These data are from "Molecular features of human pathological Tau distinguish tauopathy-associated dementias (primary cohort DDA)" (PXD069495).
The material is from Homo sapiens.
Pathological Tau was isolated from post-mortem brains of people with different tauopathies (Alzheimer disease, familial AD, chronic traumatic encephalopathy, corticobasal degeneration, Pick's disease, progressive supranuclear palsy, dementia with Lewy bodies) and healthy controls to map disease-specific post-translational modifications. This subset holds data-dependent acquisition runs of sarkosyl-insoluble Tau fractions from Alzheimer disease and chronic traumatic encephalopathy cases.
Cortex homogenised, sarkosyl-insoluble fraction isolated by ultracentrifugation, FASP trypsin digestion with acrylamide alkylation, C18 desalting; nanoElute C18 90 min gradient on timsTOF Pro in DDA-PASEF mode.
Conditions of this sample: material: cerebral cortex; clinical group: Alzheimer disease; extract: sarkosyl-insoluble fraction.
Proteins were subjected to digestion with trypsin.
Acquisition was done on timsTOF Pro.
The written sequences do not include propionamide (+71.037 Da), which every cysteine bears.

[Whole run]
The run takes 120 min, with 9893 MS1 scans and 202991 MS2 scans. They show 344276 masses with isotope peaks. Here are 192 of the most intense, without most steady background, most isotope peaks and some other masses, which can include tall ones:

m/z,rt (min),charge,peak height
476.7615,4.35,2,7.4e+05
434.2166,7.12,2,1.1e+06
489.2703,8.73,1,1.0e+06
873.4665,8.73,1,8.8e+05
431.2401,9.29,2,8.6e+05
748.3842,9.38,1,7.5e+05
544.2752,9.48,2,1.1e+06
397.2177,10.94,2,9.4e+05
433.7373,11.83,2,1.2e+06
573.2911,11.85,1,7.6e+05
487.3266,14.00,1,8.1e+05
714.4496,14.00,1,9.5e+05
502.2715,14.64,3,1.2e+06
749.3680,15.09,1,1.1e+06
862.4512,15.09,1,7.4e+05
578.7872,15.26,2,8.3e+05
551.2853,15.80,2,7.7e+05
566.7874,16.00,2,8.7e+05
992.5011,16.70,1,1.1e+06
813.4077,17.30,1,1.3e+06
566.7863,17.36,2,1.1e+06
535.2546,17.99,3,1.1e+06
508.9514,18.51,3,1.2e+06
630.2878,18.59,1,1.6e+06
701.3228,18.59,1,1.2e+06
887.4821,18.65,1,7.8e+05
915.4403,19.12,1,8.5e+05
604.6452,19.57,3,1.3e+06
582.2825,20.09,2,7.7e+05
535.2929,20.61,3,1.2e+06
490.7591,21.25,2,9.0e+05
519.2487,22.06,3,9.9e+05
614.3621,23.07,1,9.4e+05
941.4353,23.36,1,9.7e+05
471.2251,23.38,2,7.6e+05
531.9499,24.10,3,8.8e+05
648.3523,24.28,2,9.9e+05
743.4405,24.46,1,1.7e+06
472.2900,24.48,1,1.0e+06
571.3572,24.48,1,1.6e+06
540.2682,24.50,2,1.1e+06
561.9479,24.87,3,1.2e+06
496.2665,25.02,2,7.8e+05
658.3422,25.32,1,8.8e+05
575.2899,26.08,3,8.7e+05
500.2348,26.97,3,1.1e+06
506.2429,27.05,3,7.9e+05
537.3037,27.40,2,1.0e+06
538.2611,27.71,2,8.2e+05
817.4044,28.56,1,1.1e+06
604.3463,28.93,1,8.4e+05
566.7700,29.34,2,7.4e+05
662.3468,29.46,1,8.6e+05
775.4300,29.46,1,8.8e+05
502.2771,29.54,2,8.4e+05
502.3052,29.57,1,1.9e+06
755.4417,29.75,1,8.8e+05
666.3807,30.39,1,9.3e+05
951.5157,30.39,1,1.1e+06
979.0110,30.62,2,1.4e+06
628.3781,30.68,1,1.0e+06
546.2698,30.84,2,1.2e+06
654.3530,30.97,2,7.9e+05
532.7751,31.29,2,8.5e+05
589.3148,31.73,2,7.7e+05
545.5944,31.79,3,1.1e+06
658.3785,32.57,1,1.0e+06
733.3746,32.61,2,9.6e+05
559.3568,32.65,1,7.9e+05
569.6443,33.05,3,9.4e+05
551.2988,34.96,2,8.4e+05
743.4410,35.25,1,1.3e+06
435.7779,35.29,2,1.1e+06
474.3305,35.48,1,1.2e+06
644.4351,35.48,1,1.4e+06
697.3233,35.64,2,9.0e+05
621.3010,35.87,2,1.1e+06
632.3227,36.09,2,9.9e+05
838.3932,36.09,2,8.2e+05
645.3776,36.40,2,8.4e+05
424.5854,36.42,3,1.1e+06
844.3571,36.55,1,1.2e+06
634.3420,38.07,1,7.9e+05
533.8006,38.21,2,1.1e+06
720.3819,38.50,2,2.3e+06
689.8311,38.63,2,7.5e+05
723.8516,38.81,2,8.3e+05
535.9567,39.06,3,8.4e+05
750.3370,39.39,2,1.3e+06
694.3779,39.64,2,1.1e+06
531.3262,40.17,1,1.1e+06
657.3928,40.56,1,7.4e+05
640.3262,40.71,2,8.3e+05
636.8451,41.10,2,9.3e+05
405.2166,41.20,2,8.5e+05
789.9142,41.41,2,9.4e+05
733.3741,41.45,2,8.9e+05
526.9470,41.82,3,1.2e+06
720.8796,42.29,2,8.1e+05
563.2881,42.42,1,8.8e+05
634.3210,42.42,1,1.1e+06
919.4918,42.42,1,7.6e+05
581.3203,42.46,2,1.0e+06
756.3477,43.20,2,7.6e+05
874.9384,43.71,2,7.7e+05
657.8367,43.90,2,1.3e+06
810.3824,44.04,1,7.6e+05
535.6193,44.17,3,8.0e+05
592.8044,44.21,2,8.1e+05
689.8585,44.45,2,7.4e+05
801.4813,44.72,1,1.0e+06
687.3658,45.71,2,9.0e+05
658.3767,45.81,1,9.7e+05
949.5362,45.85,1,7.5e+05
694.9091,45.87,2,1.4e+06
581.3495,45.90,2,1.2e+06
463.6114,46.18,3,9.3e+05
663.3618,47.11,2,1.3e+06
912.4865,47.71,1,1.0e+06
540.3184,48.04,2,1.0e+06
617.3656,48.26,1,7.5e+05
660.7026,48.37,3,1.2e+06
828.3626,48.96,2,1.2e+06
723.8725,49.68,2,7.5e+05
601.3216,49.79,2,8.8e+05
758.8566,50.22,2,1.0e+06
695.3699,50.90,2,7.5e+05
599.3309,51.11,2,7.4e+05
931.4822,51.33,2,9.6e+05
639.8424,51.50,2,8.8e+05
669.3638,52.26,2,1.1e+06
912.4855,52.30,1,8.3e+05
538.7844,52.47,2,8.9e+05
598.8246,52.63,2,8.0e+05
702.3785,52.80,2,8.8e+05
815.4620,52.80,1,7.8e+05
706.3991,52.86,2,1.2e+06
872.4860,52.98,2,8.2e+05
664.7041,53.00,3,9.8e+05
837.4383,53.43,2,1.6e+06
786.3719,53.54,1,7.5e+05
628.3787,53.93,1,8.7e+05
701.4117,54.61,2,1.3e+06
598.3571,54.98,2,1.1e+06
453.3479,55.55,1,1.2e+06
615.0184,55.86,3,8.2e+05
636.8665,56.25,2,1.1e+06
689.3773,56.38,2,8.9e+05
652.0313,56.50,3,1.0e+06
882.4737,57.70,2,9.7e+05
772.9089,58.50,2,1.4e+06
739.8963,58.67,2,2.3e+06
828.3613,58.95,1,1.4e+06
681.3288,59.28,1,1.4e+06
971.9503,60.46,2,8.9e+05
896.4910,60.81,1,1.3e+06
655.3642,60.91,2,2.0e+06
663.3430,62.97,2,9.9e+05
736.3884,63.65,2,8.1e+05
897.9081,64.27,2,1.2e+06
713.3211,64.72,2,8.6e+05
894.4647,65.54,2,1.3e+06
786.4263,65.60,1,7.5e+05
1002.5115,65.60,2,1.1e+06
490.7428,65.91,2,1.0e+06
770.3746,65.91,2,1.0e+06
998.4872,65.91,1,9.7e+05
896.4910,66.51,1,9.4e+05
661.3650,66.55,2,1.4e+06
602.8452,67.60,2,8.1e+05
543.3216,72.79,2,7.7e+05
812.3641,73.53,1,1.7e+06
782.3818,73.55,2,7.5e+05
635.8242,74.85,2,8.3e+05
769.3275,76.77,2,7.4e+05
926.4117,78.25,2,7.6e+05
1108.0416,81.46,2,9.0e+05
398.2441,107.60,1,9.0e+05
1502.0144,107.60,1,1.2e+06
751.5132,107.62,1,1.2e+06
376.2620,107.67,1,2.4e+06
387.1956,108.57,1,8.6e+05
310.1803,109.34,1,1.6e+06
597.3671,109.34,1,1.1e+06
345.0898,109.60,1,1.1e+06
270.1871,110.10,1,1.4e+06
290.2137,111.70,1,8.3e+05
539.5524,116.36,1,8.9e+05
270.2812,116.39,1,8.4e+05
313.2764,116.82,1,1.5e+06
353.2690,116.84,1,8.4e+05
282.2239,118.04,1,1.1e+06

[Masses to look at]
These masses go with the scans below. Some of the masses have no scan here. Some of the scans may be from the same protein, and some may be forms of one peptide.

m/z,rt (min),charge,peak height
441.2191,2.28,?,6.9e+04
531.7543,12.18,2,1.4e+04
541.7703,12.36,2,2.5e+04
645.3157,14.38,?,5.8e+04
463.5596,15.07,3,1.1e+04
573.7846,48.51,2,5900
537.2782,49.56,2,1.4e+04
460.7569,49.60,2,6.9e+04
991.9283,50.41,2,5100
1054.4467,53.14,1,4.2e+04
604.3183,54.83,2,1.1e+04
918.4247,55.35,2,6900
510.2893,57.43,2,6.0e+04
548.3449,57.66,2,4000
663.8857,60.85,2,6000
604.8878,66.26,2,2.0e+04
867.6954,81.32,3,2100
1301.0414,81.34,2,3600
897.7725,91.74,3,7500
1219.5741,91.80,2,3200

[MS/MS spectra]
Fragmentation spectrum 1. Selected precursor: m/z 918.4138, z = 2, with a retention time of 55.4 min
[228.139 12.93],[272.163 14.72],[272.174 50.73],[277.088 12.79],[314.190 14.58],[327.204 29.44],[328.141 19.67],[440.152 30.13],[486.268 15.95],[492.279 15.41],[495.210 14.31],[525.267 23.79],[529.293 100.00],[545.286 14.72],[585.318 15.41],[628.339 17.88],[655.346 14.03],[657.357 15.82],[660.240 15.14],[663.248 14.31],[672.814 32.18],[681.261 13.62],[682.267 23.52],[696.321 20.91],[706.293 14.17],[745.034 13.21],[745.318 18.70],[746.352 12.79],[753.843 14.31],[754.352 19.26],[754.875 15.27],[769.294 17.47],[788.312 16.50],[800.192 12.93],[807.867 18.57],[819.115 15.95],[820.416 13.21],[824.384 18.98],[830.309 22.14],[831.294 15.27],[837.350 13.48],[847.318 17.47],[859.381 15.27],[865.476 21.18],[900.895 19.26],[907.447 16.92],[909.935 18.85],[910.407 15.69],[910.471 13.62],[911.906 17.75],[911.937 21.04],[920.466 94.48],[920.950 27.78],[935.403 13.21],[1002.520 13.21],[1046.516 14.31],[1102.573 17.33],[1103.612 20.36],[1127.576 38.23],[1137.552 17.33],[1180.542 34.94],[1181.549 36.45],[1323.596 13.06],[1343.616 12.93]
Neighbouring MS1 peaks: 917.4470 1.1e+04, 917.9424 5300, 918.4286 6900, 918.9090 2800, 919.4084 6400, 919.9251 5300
Peaks accounted for:
y5	529.293
y6 +Q	657.357
y7 +Y	820.416
y8 +S	907.447
y10 +MV	1137.552
b2 +M[Oxidation]E	277.088
b3 +Y	440.152
b7	830.309
b6-H2O	681.261
Candidate sequences:
#1 M[Oxidation]EYGTTMVSYQPLGDK - 0.99
Source protein: Glutamate decarboxylase 2 (GAD2, Q05329)

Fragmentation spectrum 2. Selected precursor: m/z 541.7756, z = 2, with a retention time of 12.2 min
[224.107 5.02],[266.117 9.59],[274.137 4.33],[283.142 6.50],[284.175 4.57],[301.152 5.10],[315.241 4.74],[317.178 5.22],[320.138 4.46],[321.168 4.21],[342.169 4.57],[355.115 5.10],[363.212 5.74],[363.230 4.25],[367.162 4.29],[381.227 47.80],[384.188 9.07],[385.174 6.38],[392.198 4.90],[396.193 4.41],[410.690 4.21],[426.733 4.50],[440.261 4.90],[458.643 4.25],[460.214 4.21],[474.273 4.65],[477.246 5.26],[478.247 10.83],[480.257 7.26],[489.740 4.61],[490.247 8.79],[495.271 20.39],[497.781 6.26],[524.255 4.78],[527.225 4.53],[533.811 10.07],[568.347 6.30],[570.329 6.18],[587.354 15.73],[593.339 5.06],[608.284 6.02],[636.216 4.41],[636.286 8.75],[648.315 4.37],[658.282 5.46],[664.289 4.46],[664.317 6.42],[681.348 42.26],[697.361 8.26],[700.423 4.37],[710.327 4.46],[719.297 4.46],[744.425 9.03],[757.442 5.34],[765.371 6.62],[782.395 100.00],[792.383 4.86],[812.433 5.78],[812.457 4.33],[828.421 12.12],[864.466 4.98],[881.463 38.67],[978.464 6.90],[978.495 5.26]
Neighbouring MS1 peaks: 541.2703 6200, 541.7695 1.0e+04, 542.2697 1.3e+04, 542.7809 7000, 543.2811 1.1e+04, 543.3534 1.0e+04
Peaks accounted for:
y2 +HK	284.175
y3 +P	381.227
y4 +N	495.271
y5 +W	681.348
y6 +T	782.395
y7 +V	881.463
b3 +NSV	301.152
y4-NH3	478.247
y5-NH3	664.317
y6-NH3	765.371
b3-H2O	283.142
b4-H2O	384.188
b4-NH3	385.174
b8-NH3^2+	460.214
Candidate sequences:
#1 NSVTWNPHK - 0.99
Source protein: Glutamate decarboxylase 2 (GAD2, Q05329) (or a close relative)

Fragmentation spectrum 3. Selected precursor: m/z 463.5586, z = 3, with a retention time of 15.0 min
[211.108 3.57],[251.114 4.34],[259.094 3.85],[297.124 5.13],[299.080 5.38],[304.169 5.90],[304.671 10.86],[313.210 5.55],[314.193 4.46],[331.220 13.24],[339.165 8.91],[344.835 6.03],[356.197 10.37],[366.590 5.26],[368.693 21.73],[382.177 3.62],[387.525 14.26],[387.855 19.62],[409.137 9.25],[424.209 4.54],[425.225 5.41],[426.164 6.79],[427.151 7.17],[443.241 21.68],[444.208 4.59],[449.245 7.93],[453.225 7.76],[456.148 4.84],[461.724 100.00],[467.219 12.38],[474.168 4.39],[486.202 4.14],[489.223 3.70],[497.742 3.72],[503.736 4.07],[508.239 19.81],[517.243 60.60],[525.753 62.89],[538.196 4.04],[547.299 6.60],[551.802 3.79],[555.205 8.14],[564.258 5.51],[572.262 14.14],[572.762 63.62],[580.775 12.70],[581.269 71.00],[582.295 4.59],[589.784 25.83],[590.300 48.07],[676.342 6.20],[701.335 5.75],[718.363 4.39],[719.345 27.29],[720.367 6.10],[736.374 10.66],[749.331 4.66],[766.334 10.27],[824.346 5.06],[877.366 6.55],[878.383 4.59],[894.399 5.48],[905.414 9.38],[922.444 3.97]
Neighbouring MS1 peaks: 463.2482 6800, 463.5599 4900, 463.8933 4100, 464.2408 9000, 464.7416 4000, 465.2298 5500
Peaks accounted for:
y2 +RR	331.220
y4^2+ +FE	304.169
y5 +E	736.374
y5^2+	368.693
y7 +GE	922.444
y7^2+	461.724
y8^2+ +Q	525.753
y9^2+ +Q	589.784
b2 +[Glu->pyro-Glu]-EV	211.108
b3 +Q	339.165
b4 +Q	467.219
y2-H2O	313.210
y2-NH3	314.193
y3-NH3	443.241
y4-NH3	590.300
y5-H2O	718.363
y5-NH3	719.345
y6-H2O^2+	424.209
y7-NH3	905.414
y8-NH3^2+	517.243
y9-H2O^2+	580.775
y9-NH3^2+	581.269
int(EE)	259.094
int(VQQ)	356.197
Candidate sequences:
#1 [Glu->pyro-Glu]-EVQQGEEFERR - 0.75
Source protein: Adenylate kinase isoenzyme 1 (AK1, P00568), if the peptide is right

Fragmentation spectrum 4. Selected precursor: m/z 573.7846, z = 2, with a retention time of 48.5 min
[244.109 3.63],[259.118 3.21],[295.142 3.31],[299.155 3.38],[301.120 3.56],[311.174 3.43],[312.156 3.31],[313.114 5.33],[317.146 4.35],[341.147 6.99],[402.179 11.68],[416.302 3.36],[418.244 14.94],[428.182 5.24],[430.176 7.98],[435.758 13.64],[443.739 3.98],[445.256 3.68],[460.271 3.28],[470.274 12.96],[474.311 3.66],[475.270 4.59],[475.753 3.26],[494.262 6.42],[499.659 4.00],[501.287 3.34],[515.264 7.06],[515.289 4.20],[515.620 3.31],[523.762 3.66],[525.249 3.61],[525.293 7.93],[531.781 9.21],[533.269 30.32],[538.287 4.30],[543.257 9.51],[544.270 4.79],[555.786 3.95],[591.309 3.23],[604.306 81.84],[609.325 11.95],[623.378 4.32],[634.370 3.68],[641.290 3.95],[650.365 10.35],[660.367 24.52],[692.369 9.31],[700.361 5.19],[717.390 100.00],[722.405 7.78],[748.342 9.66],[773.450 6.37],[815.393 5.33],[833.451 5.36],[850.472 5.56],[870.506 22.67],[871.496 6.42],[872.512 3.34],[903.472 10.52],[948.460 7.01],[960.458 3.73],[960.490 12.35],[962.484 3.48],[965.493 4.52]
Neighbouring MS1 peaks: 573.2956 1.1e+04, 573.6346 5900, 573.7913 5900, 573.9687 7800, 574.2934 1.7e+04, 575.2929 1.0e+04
Peaks accounted for:
y4	418.244
y5 +D	533.269
y6 +A	604.306
y7 +L	717.390
y8 +W	903.472
y9 +G	960.490
b4	430.176
b5 +L	543.257
y5-H2O	515.264
y7-NH3	700.361
b5-H2O	525.249
a4	402.179
int(GW)	244.109
Candidate sequences:
#1 DAGWLADGSVR - 0.99
Source protein: Hyaluronan and proteoglycan link protein 1 (HAPLN1, P10915) (or a close relative)

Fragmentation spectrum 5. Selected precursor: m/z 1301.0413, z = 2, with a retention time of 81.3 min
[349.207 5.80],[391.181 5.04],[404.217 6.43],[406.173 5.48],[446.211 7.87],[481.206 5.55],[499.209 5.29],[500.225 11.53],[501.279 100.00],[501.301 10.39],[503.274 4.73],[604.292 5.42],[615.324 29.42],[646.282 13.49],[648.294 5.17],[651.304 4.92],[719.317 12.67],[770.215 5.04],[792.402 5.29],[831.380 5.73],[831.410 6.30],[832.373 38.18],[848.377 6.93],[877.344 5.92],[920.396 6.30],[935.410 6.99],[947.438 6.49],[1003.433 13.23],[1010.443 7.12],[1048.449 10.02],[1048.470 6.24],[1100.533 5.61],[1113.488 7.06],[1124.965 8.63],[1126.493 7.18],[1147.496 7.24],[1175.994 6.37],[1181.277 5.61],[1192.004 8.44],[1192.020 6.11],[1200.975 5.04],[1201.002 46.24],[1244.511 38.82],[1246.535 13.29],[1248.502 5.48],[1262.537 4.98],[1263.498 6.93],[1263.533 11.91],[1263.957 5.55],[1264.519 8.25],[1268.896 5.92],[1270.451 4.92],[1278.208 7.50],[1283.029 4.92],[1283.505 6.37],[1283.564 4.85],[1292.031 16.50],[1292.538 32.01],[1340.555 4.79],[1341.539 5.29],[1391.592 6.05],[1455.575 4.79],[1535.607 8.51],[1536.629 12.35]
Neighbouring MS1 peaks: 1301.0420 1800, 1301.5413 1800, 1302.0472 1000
Peaks accounted for:
y4	404.217
y5 +P	501.279
y6 +N	615.324
y8 +SE	831.410
y10 +GD	1003.433
y12 +GS	1147.496
y13 +D	1262.537
y14 +E	1391.592
y16 +GS	1535.607
y24^2+	1201.002
y25^2+ +S	1244.511
b6	499.209
b7 +F	646.282
b8 +W	832.373
y24-H2O^2+	1192.004
b6-H2O	481.206
b10-H2O	1048.449
precursor-H2O^2+	1292.031
precursor-NH3^2+	1292.538
Candidate sequences:
#1 [Acetyl]-ASPGSGFWSFGSEDGSGDSENPGTAR - 0.99
Source protein: Glutamate decarboxylase 2 (GAD2, Q05329)

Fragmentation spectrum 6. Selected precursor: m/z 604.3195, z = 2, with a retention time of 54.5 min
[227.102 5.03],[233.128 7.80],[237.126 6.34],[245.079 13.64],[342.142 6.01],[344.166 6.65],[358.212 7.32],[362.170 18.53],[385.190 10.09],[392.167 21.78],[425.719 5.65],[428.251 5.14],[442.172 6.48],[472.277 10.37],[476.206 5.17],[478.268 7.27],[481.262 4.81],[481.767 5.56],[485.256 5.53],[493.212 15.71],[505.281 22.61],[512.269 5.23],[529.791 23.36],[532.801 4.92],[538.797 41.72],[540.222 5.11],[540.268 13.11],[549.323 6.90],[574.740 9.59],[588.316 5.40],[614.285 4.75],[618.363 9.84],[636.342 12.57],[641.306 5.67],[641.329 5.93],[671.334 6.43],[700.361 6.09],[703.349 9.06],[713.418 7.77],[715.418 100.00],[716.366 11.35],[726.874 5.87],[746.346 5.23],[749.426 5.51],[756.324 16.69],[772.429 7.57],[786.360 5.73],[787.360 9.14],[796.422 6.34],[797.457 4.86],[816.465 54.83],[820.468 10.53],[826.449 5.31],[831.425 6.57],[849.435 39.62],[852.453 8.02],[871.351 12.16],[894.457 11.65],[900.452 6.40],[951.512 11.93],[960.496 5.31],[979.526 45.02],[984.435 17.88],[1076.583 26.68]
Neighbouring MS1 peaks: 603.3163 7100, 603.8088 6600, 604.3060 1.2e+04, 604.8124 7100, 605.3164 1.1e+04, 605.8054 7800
Peaks accounted for:
y4	505.281
y5 +I	618.363
y6 +P	715.418
y6^2+	358.212
y7 +T	816.465
y8 +Y	979.526
y9 +P	1076.583
y9^2+	538.797
b3 +MPY	392.167
b4 +T	493.212
b6 +PI	703.349
y8-H2O^2+	481.262
y9-H2O^2+	529.791
int(PYT)	362.170
int(PIC)	385.190
y8-H2O^2+ isotope	481.767
Candidate sequences:
#1 MPYTPICIAK - 0.99
Source protein: Xaa-Pro aminopeptidase 1 (XPNPEP1, Q9NQW7)

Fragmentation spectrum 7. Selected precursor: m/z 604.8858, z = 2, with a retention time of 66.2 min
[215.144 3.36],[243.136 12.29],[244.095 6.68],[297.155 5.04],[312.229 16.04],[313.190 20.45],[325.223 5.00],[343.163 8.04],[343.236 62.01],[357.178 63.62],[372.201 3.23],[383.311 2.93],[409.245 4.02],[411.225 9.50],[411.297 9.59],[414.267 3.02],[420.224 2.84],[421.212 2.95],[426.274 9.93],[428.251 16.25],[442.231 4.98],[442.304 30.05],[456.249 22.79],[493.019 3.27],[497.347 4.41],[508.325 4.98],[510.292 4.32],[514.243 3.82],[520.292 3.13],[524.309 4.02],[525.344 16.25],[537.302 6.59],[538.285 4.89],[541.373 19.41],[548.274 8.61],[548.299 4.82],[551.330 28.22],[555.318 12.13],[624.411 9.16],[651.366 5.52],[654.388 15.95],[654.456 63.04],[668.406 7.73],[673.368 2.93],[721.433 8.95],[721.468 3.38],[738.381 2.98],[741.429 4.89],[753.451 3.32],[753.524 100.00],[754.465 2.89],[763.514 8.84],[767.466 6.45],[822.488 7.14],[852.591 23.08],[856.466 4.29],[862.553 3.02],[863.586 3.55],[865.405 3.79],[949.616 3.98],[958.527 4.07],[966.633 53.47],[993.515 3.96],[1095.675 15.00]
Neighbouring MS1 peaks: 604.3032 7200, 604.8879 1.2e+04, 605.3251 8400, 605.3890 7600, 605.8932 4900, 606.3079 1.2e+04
Peaks accounted for:
y3 +PVK	343.236
y4 +V	442.304
y5 +V	541.373
y6 +L	654.456
y7 +V	753.524
y8 +V	852.591
y9 +N	966.633
y10 +E	1095.675
b2 +IE	243.136
b3 +N	357.178
b4 +V	456.249
b5 +V	555.318
b6 +L	668.406
b7 +V	767.466
y3-H2O	325.223
y9-NH3	949.616
b5-H2O	537.302
b5-NH3	538.285
b6-NH3	651.366
a4	428.251
int(EN)	244.095
int(VVL)	312.229
int(NVV)	313.190
int(ENV)	343.163
int(VVLV)	411.297
int(NVVL)	426.274
int(ENVV)	442.231
Candidate sequences:
#1 IENVVLVVPVK - 0.99
Source protein: Xaa-Pro aminopeptidase 1 (XPNPEP1, Q9NQW7)

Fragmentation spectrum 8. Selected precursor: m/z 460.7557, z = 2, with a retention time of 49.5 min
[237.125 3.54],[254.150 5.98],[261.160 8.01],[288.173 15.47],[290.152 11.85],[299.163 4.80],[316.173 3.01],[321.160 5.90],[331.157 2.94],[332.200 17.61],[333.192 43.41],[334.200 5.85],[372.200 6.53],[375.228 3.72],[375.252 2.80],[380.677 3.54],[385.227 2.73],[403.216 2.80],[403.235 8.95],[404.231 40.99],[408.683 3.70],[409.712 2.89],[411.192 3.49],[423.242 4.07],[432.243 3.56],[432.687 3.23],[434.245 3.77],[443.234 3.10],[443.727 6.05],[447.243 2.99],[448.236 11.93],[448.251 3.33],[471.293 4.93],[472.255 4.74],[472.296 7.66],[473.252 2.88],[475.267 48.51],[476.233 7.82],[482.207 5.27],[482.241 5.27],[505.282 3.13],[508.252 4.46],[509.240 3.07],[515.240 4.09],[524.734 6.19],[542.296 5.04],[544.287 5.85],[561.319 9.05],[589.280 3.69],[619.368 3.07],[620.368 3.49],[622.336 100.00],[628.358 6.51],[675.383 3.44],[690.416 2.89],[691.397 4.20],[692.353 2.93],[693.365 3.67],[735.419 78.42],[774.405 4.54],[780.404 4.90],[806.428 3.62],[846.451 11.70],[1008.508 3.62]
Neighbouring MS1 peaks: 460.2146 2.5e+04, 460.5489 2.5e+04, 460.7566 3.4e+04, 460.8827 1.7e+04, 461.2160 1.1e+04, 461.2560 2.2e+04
Peaks accounted for:
y2 +WK	333.192
y3 +A	404.231
y4 +A	475.267
y5 +F	622.336
y6 +I	735.419
y7^2+ +Q	432.243
y7-NH3	846.451
int(IF)	261.160
int(FAA)	290.152
int(IFA)	332.200
int(IFAA)	403.235
int(FAAW)	476.233
Candidate sequences:
#1 GQIFAAWK - 0.95
Source protein: Hyaluronan and proteoglycan link protein 1 (HAPLN1, P10915) (or a close relative)

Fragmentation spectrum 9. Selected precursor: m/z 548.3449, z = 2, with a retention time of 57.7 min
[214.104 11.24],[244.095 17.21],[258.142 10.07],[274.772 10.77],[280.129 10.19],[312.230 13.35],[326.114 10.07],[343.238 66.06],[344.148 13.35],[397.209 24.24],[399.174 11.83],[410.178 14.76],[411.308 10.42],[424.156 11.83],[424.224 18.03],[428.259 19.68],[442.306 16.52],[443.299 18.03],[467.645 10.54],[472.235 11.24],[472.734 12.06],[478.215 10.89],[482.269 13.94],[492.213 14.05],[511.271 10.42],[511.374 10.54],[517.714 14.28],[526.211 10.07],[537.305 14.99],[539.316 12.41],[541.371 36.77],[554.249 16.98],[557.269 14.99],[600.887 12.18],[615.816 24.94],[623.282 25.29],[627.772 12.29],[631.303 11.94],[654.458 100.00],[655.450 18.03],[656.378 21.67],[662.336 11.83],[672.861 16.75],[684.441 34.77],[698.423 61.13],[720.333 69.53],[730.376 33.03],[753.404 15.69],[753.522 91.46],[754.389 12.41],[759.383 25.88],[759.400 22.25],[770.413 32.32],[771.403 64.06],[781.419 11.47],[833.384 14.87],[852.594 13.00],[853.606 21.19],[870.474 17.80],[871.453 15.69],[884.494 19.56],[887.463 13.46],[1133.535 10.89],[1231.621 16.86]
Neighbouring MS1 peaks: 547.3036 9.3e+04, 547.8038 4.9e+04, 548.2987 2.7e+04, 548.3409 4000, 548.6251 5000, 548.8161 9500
Against scan 7, the neutral mass is about 113.08 Da lighter. Recurring here: that scan's y3, y4, y5, y6, y7 and y8. Moved by the same mass: scan 7's b3 to 244.095 (b2 here).
Peaks accounted for:
y3 +PVK	343.238
y4 +V	442.306
y5 +V	541.371
y6 +L	654.458
y7 +V	753.522
y8 +V	852.594
b2 +EN	244.095
b4-H2O	424.224
b5-H2O	537.305
int(VVL)	312.230
Candidate sequences:
#1 ENVVLVVPVK - 0.99
Source protein: Xaa-Pro aminopeptidase 1 (XPNPEP1, Q9NQW7)

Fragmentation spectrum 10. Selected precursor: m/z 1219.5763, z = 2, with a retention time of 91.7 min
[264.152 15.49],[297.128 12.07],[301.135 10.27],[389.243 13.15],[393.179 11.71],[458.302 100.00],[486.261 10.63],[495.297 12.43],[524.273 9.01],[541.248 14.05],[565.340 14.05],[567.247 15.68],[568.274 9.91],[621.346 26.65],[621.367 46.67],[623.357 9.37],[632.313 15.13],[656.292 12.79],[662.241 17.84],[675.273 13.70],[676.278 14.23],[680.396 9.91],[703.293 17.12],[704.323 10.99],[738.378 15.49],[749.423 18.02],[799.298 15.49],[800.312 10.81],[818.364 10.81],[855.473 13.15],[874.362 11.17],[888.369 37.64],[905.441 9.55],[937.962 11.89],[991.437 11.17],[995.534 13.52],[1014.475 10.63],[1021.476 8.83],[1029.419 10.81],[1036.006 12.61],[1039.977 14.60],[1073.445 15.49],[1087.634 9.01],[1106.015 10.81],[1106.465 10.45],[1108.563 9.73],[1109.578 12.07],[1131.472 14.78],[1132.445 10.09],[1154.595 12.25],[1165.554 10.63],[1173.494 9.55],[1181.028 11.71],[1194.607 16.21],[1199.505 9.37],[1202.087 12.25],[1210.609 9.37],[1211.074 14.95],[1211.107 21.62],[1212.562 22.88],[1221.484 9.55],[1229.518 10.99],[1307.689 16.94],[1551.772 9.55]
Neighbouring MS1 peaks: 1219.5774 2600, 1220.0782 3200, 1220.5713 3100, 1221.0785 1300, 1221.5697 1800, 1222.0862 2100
Peaks accounted for:
y4	458.302
y5 +Y	621.367
y6 +Q	749.423
y11	1194.607
y12 +L	1307.689
y19^2+	1106.015
b6	703.293
b8 +NA	888.369
b10 +GW	1131.472
y13-H2O^2+	738.378
y18-NH3^2+	1039.977
b7-NH3	800.312
precursor-NH3^2+	1211.074
Candidate sequences:
#1 GGLDWCNAGWLSDGSVQYPITK - 0.90
Source protein: Hyaluronan and proteoglycan link protein 1 (HAPLN1, P10915)

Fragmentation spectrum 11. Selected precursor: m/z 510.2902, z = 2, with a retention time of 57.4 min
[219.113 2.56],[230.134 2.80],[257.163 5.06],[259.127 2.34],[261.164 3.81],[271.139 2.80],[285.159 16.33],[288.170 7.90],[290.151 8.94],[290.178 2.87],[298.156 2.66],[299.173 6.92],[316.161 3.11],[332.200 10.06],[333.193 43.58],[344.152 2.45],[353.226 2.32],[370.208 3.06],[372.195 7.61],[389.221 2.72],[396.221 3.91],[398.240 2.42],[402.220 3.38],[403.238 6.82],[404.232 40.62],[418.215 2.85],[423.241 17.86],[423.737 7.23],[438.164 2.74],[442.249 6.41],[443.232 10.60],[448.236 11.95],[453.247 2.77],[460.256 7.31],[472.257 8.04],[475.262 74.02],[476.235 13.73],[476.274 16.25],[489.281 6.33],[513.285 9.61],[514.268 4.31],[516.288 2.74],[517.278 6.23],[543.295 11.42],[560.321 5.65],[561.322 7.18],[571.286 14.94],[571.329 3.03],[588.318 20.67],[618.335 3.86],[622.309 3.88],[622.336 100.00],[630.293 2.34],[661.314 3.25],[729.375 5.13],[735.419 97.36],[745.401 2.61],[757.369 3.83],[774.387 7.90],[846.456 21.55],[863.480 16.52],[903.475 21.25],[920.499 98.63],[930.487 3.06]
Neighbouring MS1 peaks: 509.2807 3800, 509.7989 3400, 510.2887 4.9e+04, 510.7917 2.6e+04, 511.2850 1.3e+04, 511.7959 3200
Against scan 8, this peptide measures about 99.07 Da heavier. Recurring here: that scan's y2, y3, y4, y5 and y6.
Peaks accounted for:
y2 +WK	333.193
y3 +A	404.232
y4 +A	475.262
y5 +F	622.336
y6 +I	735.419
y7 +Q	863.480
y8 +G	920.499
b3 +VGQ	285.159
b4 +I	398.240
y2-NH3	316.161
y7-NH3	846.456
y7-NH3^2+	423.737
y8-NH3	903.475
a3	257.163
int(FA)	219.113
int(FAA)	290.151
int(GQI)	299.173
int(IFA)	332.200
int(QIF)	389.221
int(IFAA)	403.238
int(QIFA)	460.256
Candidate sequences:
#1 VGQIFAAWK - 0.80
#2 VGQLFAAWK - 0.20
The I/L forms fit the peaks equally well.
Source protein: Hyaluronan and proteoglycan link protein 1 (HAPLN1, P10915) (or a close relative)

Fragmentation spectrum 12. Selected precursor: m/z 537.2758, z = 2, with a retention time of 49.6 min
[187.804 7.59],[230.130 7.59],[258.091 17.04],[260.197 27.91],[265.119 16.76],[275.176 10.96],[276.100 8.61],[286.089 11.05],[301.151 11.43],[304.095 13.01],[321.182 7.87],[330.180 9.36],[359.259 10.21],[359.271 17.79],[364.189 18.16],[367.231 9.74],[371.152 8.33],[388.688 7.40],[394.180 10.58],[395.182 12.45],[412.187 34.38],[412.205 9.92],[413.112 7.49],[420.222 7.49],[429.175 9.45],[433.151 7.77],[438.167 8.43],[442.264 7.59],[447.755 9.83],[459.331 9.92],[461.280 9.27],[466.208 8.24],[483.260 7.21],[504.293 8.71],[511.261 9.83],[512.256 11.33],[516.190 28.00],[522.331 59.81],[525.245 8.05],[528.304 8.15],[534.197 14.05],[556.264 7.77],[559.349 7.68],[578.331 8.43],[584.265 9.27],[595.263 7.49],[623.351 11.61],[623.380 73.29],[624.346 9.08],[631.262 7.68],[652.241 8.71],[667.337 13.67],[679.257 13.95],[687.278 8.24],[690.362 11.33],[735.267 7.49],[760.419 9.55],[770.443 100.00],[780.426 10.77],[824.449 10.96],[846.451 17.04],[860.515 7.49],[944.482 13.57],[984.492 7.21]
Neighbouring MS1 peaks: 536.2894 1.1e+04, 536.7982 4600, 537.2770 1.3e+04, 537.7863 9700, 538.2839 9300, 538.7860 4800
Peaks accounted for:
y2 +LK	260.197
y3 +V	359.271
y4 +Y	522.331
y5 +T	623.380
y6 +F	770.443
y7 +C	944.482
b2 +EC	304.095
b2-H2O	286.089
b3-H2O	433.151
b4-H2O	534.197
a2	276.100
int(TYV)	364.189
int(FTY)	412.187
Candidate sequences:
#1 ECFTYVLK - 0.99
Source protein: Xaa-Pro aminopeptidase 1 (XPNPEP1, Q9NQW7)

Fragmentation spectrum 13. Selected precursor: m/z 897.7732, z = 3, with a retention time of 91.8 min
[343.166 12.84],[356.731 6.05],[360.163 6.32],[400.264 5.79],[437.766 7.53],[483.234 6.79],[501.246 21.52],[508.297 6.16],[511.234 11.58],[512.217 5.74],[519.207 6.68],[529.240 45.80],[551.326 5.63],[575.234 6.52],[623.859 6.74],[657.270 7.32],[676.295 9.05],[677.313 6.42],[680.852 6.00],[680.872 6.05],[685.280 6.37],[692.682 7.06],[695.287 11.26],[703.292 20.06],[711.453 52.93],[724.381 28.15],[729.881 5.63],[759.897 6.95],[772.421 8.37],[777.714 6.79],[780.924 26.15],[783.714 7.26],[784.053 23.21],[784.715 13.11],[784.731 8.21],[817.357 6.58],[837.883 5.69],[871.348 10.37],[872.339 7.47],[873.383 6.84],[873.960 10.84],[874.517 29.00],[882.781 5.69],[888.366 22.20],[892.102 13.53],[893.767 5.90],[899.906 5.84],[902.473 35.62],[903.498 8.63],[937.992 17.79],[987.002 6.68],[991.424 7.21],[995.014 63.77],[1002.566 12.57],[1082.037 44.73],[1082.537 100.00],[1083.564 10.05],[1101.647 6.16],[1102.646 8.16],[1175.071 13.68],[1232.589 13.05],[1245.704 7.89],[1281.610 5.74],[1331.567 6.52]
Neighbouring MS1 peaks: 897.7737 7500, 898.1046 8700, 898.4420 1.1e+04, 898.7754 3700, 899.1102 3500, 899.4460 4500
Relative to scan 10, this peptide measures about 253.16 Da heavier. Recurring here: that scan's b6 and b8. Moved by the same mass, divided by the ion's charge: scan 10's y4 to 711.453 (y6 here), y5 to 874.517 (y7 here), y6 to 1002.566 (y8 here), y19^2+ to 1232.589 (y21^2+ here).
Peaks accounted for:
y3 +KPR	400.264
y6 +PIT	711.453
y7 +Y	874.517
y7^2+	437.766
y8 +Q	1002.566
y9 +V	1101.647
y9^2+	551.326
y11 +GS	1245.704
y12^2+ +D	680.872
y13^2+ +S	724.381
y14^2+ +L	780.924
y15^2+ +W	873.960
y16^2+ +G	902.473
y17^2+ +A	937.992
y18^2+ +N	995.014
y19^2+ +C	1082.037
y20^2+ +W	1175.071
y21^2+ +D	1232.589
b4	343.166
b5 +W	529.240
b6 +C	703.292
b8 +NA	888.366
b12	1331.567
y14-NH3^2+	772.421
b5-H2O	511.234
b6-H2O	685.280
b8-NH3	871.348
a5	501.246
precursor-NH3^3+	892.102
y19^2+ isotope	1082.537
y9 isotope	1102.646
Candidate sequences:
#1 GGLDWCNAGWLSDGSVQYPITKPR - 0.99
Source protein: Hyaluronan and proteoglycan link protein 1 (HAPLN1, P10915)

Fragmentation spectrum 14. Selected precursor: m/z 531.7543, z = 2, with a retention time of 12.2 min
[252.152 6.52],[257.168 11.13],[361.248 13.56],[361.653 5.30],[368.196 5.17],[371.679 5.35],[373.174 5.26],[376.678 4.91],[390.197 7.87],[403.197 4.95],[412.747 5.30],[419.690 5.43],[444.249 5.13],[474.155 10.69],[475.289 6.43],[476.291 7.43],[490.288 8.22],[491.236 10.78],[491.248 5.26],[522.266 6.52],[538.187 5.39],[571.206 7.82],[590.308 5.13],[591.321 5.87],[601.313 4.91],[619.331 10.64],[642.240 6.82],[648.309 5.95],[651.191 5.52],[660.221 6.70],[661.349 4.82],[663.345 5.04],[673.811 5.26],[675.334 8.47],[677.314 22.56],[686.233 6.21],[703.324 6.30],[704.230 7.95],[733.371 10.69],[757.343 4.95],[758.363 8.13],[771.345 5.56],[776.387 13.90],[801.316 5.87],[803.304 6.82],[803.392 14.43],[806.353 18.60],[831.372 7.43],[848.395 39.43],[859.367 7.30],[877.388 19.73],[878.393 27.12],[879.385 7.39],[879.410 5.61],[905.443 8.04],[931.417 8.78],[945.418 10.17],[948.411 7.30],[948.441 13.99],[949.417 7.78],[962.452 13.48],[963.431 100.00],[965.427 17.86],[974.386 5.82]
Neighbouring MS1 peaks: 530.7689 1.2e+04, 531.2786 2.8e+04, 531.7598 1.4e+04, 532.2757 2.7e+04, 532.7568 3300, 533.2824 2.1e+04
Peaks accounted for:
y3 +TIK	361.248
y4 +E	490.288
y5 +E	619.331
y6 +N	733.371
y7 +D	848.395
y8 +D	963.431
b7	803.304
y5-H2O	601.313
y7-NH3	831.372
y8-H2O	945.418
Candidate sequences:
#1 VDDNEETIK - 0.99
Source protein: Adenylate kinase isoenzyme 1 (AK1, P00568)

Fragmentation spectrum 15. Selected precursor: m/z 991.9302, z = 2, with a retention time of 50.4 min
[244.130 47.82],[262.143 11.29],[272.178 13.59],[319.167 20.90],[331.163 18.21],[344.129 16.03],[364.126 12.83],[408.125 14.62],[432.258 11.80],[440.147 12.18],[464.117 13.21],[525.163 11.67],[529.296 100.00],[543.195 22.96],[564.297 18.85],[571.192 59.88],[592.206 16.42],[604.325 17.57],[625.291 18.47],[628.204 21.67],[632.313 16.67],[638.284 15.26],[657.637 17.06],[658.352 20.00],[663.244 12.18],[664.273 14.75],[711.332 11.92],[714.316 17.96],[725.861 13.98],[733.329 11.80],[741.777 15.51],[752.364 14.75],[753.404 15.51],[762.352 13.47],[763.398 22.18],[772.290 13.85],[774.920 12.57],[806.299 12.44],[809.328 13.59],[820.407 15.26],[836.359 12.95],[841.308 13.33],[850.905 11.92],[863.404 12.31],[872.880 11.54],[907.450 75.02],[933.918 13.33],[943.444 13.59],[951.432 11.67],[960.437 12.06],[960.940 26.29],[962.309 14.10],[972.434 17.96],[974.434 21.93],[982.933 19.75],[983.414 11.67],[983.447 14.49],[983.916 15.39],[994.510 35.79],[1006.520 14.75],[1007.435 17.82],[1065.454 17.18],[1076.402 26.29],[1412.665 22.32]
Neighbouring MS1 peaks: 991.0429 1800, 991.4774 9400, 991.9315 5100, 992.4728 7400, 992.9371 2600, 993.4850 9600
Compared with scan 1, the neutral mass is about 147.03 Da heavier. Recurring here: that scan's y5, y7 and y8.
Peaks accounted for:
y2 +DK	262.143
y3 +G	319.167
y5 +PL	529.296
y7 +YQ	820.407
y8 +S	907.450
y9 +V	1006.520
y13	1412.665
b3 +M[Oxidation]ME	408.125
b4 +Y	571.192
b5 +G	628.204
b9	1076.402
y2-H2O	244.130
b3-CH4SO	344.129
a4	543.195
precursor-H2O^2+	982.933
precursor-NH3^2+	983.414
precursor-NH3^2+ isotope	983.916
Candidate sequences:
#1 M[Oxidation]MEYGTTM[Oxidation]VSYQPLGDK - 0.60
#2 MM[Oxidation]EYGTTM[Oxidation]VSYQPLGDK - 0.35
The fragments leave the site open.
Source protein: Glutamate decarboxylase 2 (GAD2, Q05329)

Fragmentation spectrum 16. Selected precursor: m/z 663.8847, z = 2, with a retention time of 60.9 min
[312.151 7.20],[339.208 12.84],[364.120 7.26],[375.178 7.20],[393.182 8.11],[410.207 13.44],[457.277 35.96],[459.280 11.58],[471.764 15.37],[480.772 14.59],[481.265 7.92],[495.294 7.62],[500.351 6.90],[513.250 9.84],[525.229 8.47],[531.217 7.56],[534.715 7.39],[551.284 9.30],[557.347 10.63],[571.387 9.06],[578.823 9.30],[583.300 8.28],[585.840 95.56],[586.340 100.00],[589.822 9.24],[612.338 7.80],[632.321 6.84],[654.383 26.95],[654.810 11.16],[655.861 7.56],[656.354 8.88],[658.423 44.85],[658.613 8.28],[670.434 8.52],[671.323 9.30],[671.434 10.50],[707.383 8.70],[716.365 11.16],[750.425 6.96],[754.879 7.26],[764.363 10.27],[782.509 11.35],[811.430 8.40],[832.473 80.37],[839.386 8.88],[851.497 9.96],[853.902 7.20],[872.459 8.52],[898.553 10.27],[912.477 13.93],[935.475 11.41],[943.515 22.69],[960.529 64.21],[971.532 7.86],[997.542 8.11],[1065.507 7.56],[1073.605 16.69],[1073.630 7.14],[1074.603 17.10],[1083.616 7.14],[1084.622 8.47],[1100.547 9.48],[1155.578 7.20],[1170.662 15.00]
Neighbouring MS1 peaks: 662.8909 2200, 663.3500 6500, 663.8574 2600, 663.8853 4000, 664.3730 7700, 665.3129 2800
Peaks accounted for:
y4	500.351
y5 +A	571.387
y6 +S	658.423
y7 +C	832.473
y8 +Q	960.529
y8^2+	480.772
y9 +L	1073.605
y10 +P	1170.662
y10^2+	585.840
b5	495.294
y8-NH3	943.515
y8-H2O^2+	471.764
int(PLQC)	513.250
y10^2+ isotope	586.340
y9 isotope	1074.603
Candidate sequences:
#1 GVPLQCSALLVR - 0.99
Source protein: Glutamate decarboxylase 2 (GAD2, Q05329)

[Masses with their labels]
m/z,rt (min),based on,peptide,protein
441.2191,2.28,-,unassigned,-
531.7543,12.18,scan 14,VDDNEETIK,AK1
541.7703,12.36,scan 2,NSVTWNPHK,GAD2 (or a close relative)
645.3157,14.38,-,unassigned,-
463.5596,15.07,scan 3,[Glu->pyro-Glu]-EVQQGEEFERR (uncertain),"AK1, if the peptide is right"
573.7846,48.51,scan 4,DAGWLADGSVR,HAPLN1 (or a close relative)
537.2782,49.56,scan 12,ECFTYVLK,XPNPEP1
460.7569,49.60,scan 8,GQIFAAWK,HAPLN1 (or a close relative)
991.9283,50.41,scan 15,M[Oxidation]MEYGTTM[Oxidation]VSYQPLGDK (site uncertain),GAD2
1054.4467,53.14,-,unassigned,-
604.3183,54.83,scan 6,MPYTPICIAK,XPNPEP1
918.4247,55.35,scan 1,M[Oxidation]EYGTTMVSYQPLGDK,GAD2
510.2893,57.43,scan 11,VGQIFAAWK (I or L uncertain),HAPLN1 (or a close relative)
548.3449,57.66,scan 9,ENVVLVVPVK,XPNPEP1
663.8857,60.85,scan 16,GVPLQCSALLVR,GAD2
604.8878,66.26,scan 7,IENVVLVVPVK,XPNPEP1
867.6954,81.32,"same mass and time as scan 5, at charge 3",[Acetyl]-ASPGSGFWSFGSEDGSGDSENPGTAR,GAD2
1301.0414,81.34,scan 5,[Acetyl]-ASPGSGFWSFGSEDGSGDSENPGTAR,GAD2
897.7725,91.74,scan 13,GGLDWCNAGWLSDGSVQYPITKPR,HAPLN1
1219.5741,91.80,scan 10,GGLDWCNAGWLSDGSVQYPITK,HAPLN1

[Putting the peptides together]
- Scans 1, 2, 5, 15 and 16: 5 peptides of Glutamate decarboxylase 2 (GAD2, Q05329). These scans cover residues 2-27, 388-396, 399-410 and 537-553 of its 585 residues. 1 of the peptides could also come from a close relative.
- Scans 4, 8, 10, 11 and 13: 5 peptides of Hyaluronan and proteoglycan link protein 1 (HAPLN1, P10915). These scans cover residues 200-223, 289-297 and 305-315 of its 354 residues. 3 of the peptides could also come from a close relative.
- Scans 6, 7, 9 and 12: 4 peptides of Xaa-Pro aminopeptidase 1 (XPNPEP1, Q9NQW7). These scans cover residues 310-319, 442-449 and 536-546 of its 623 residues.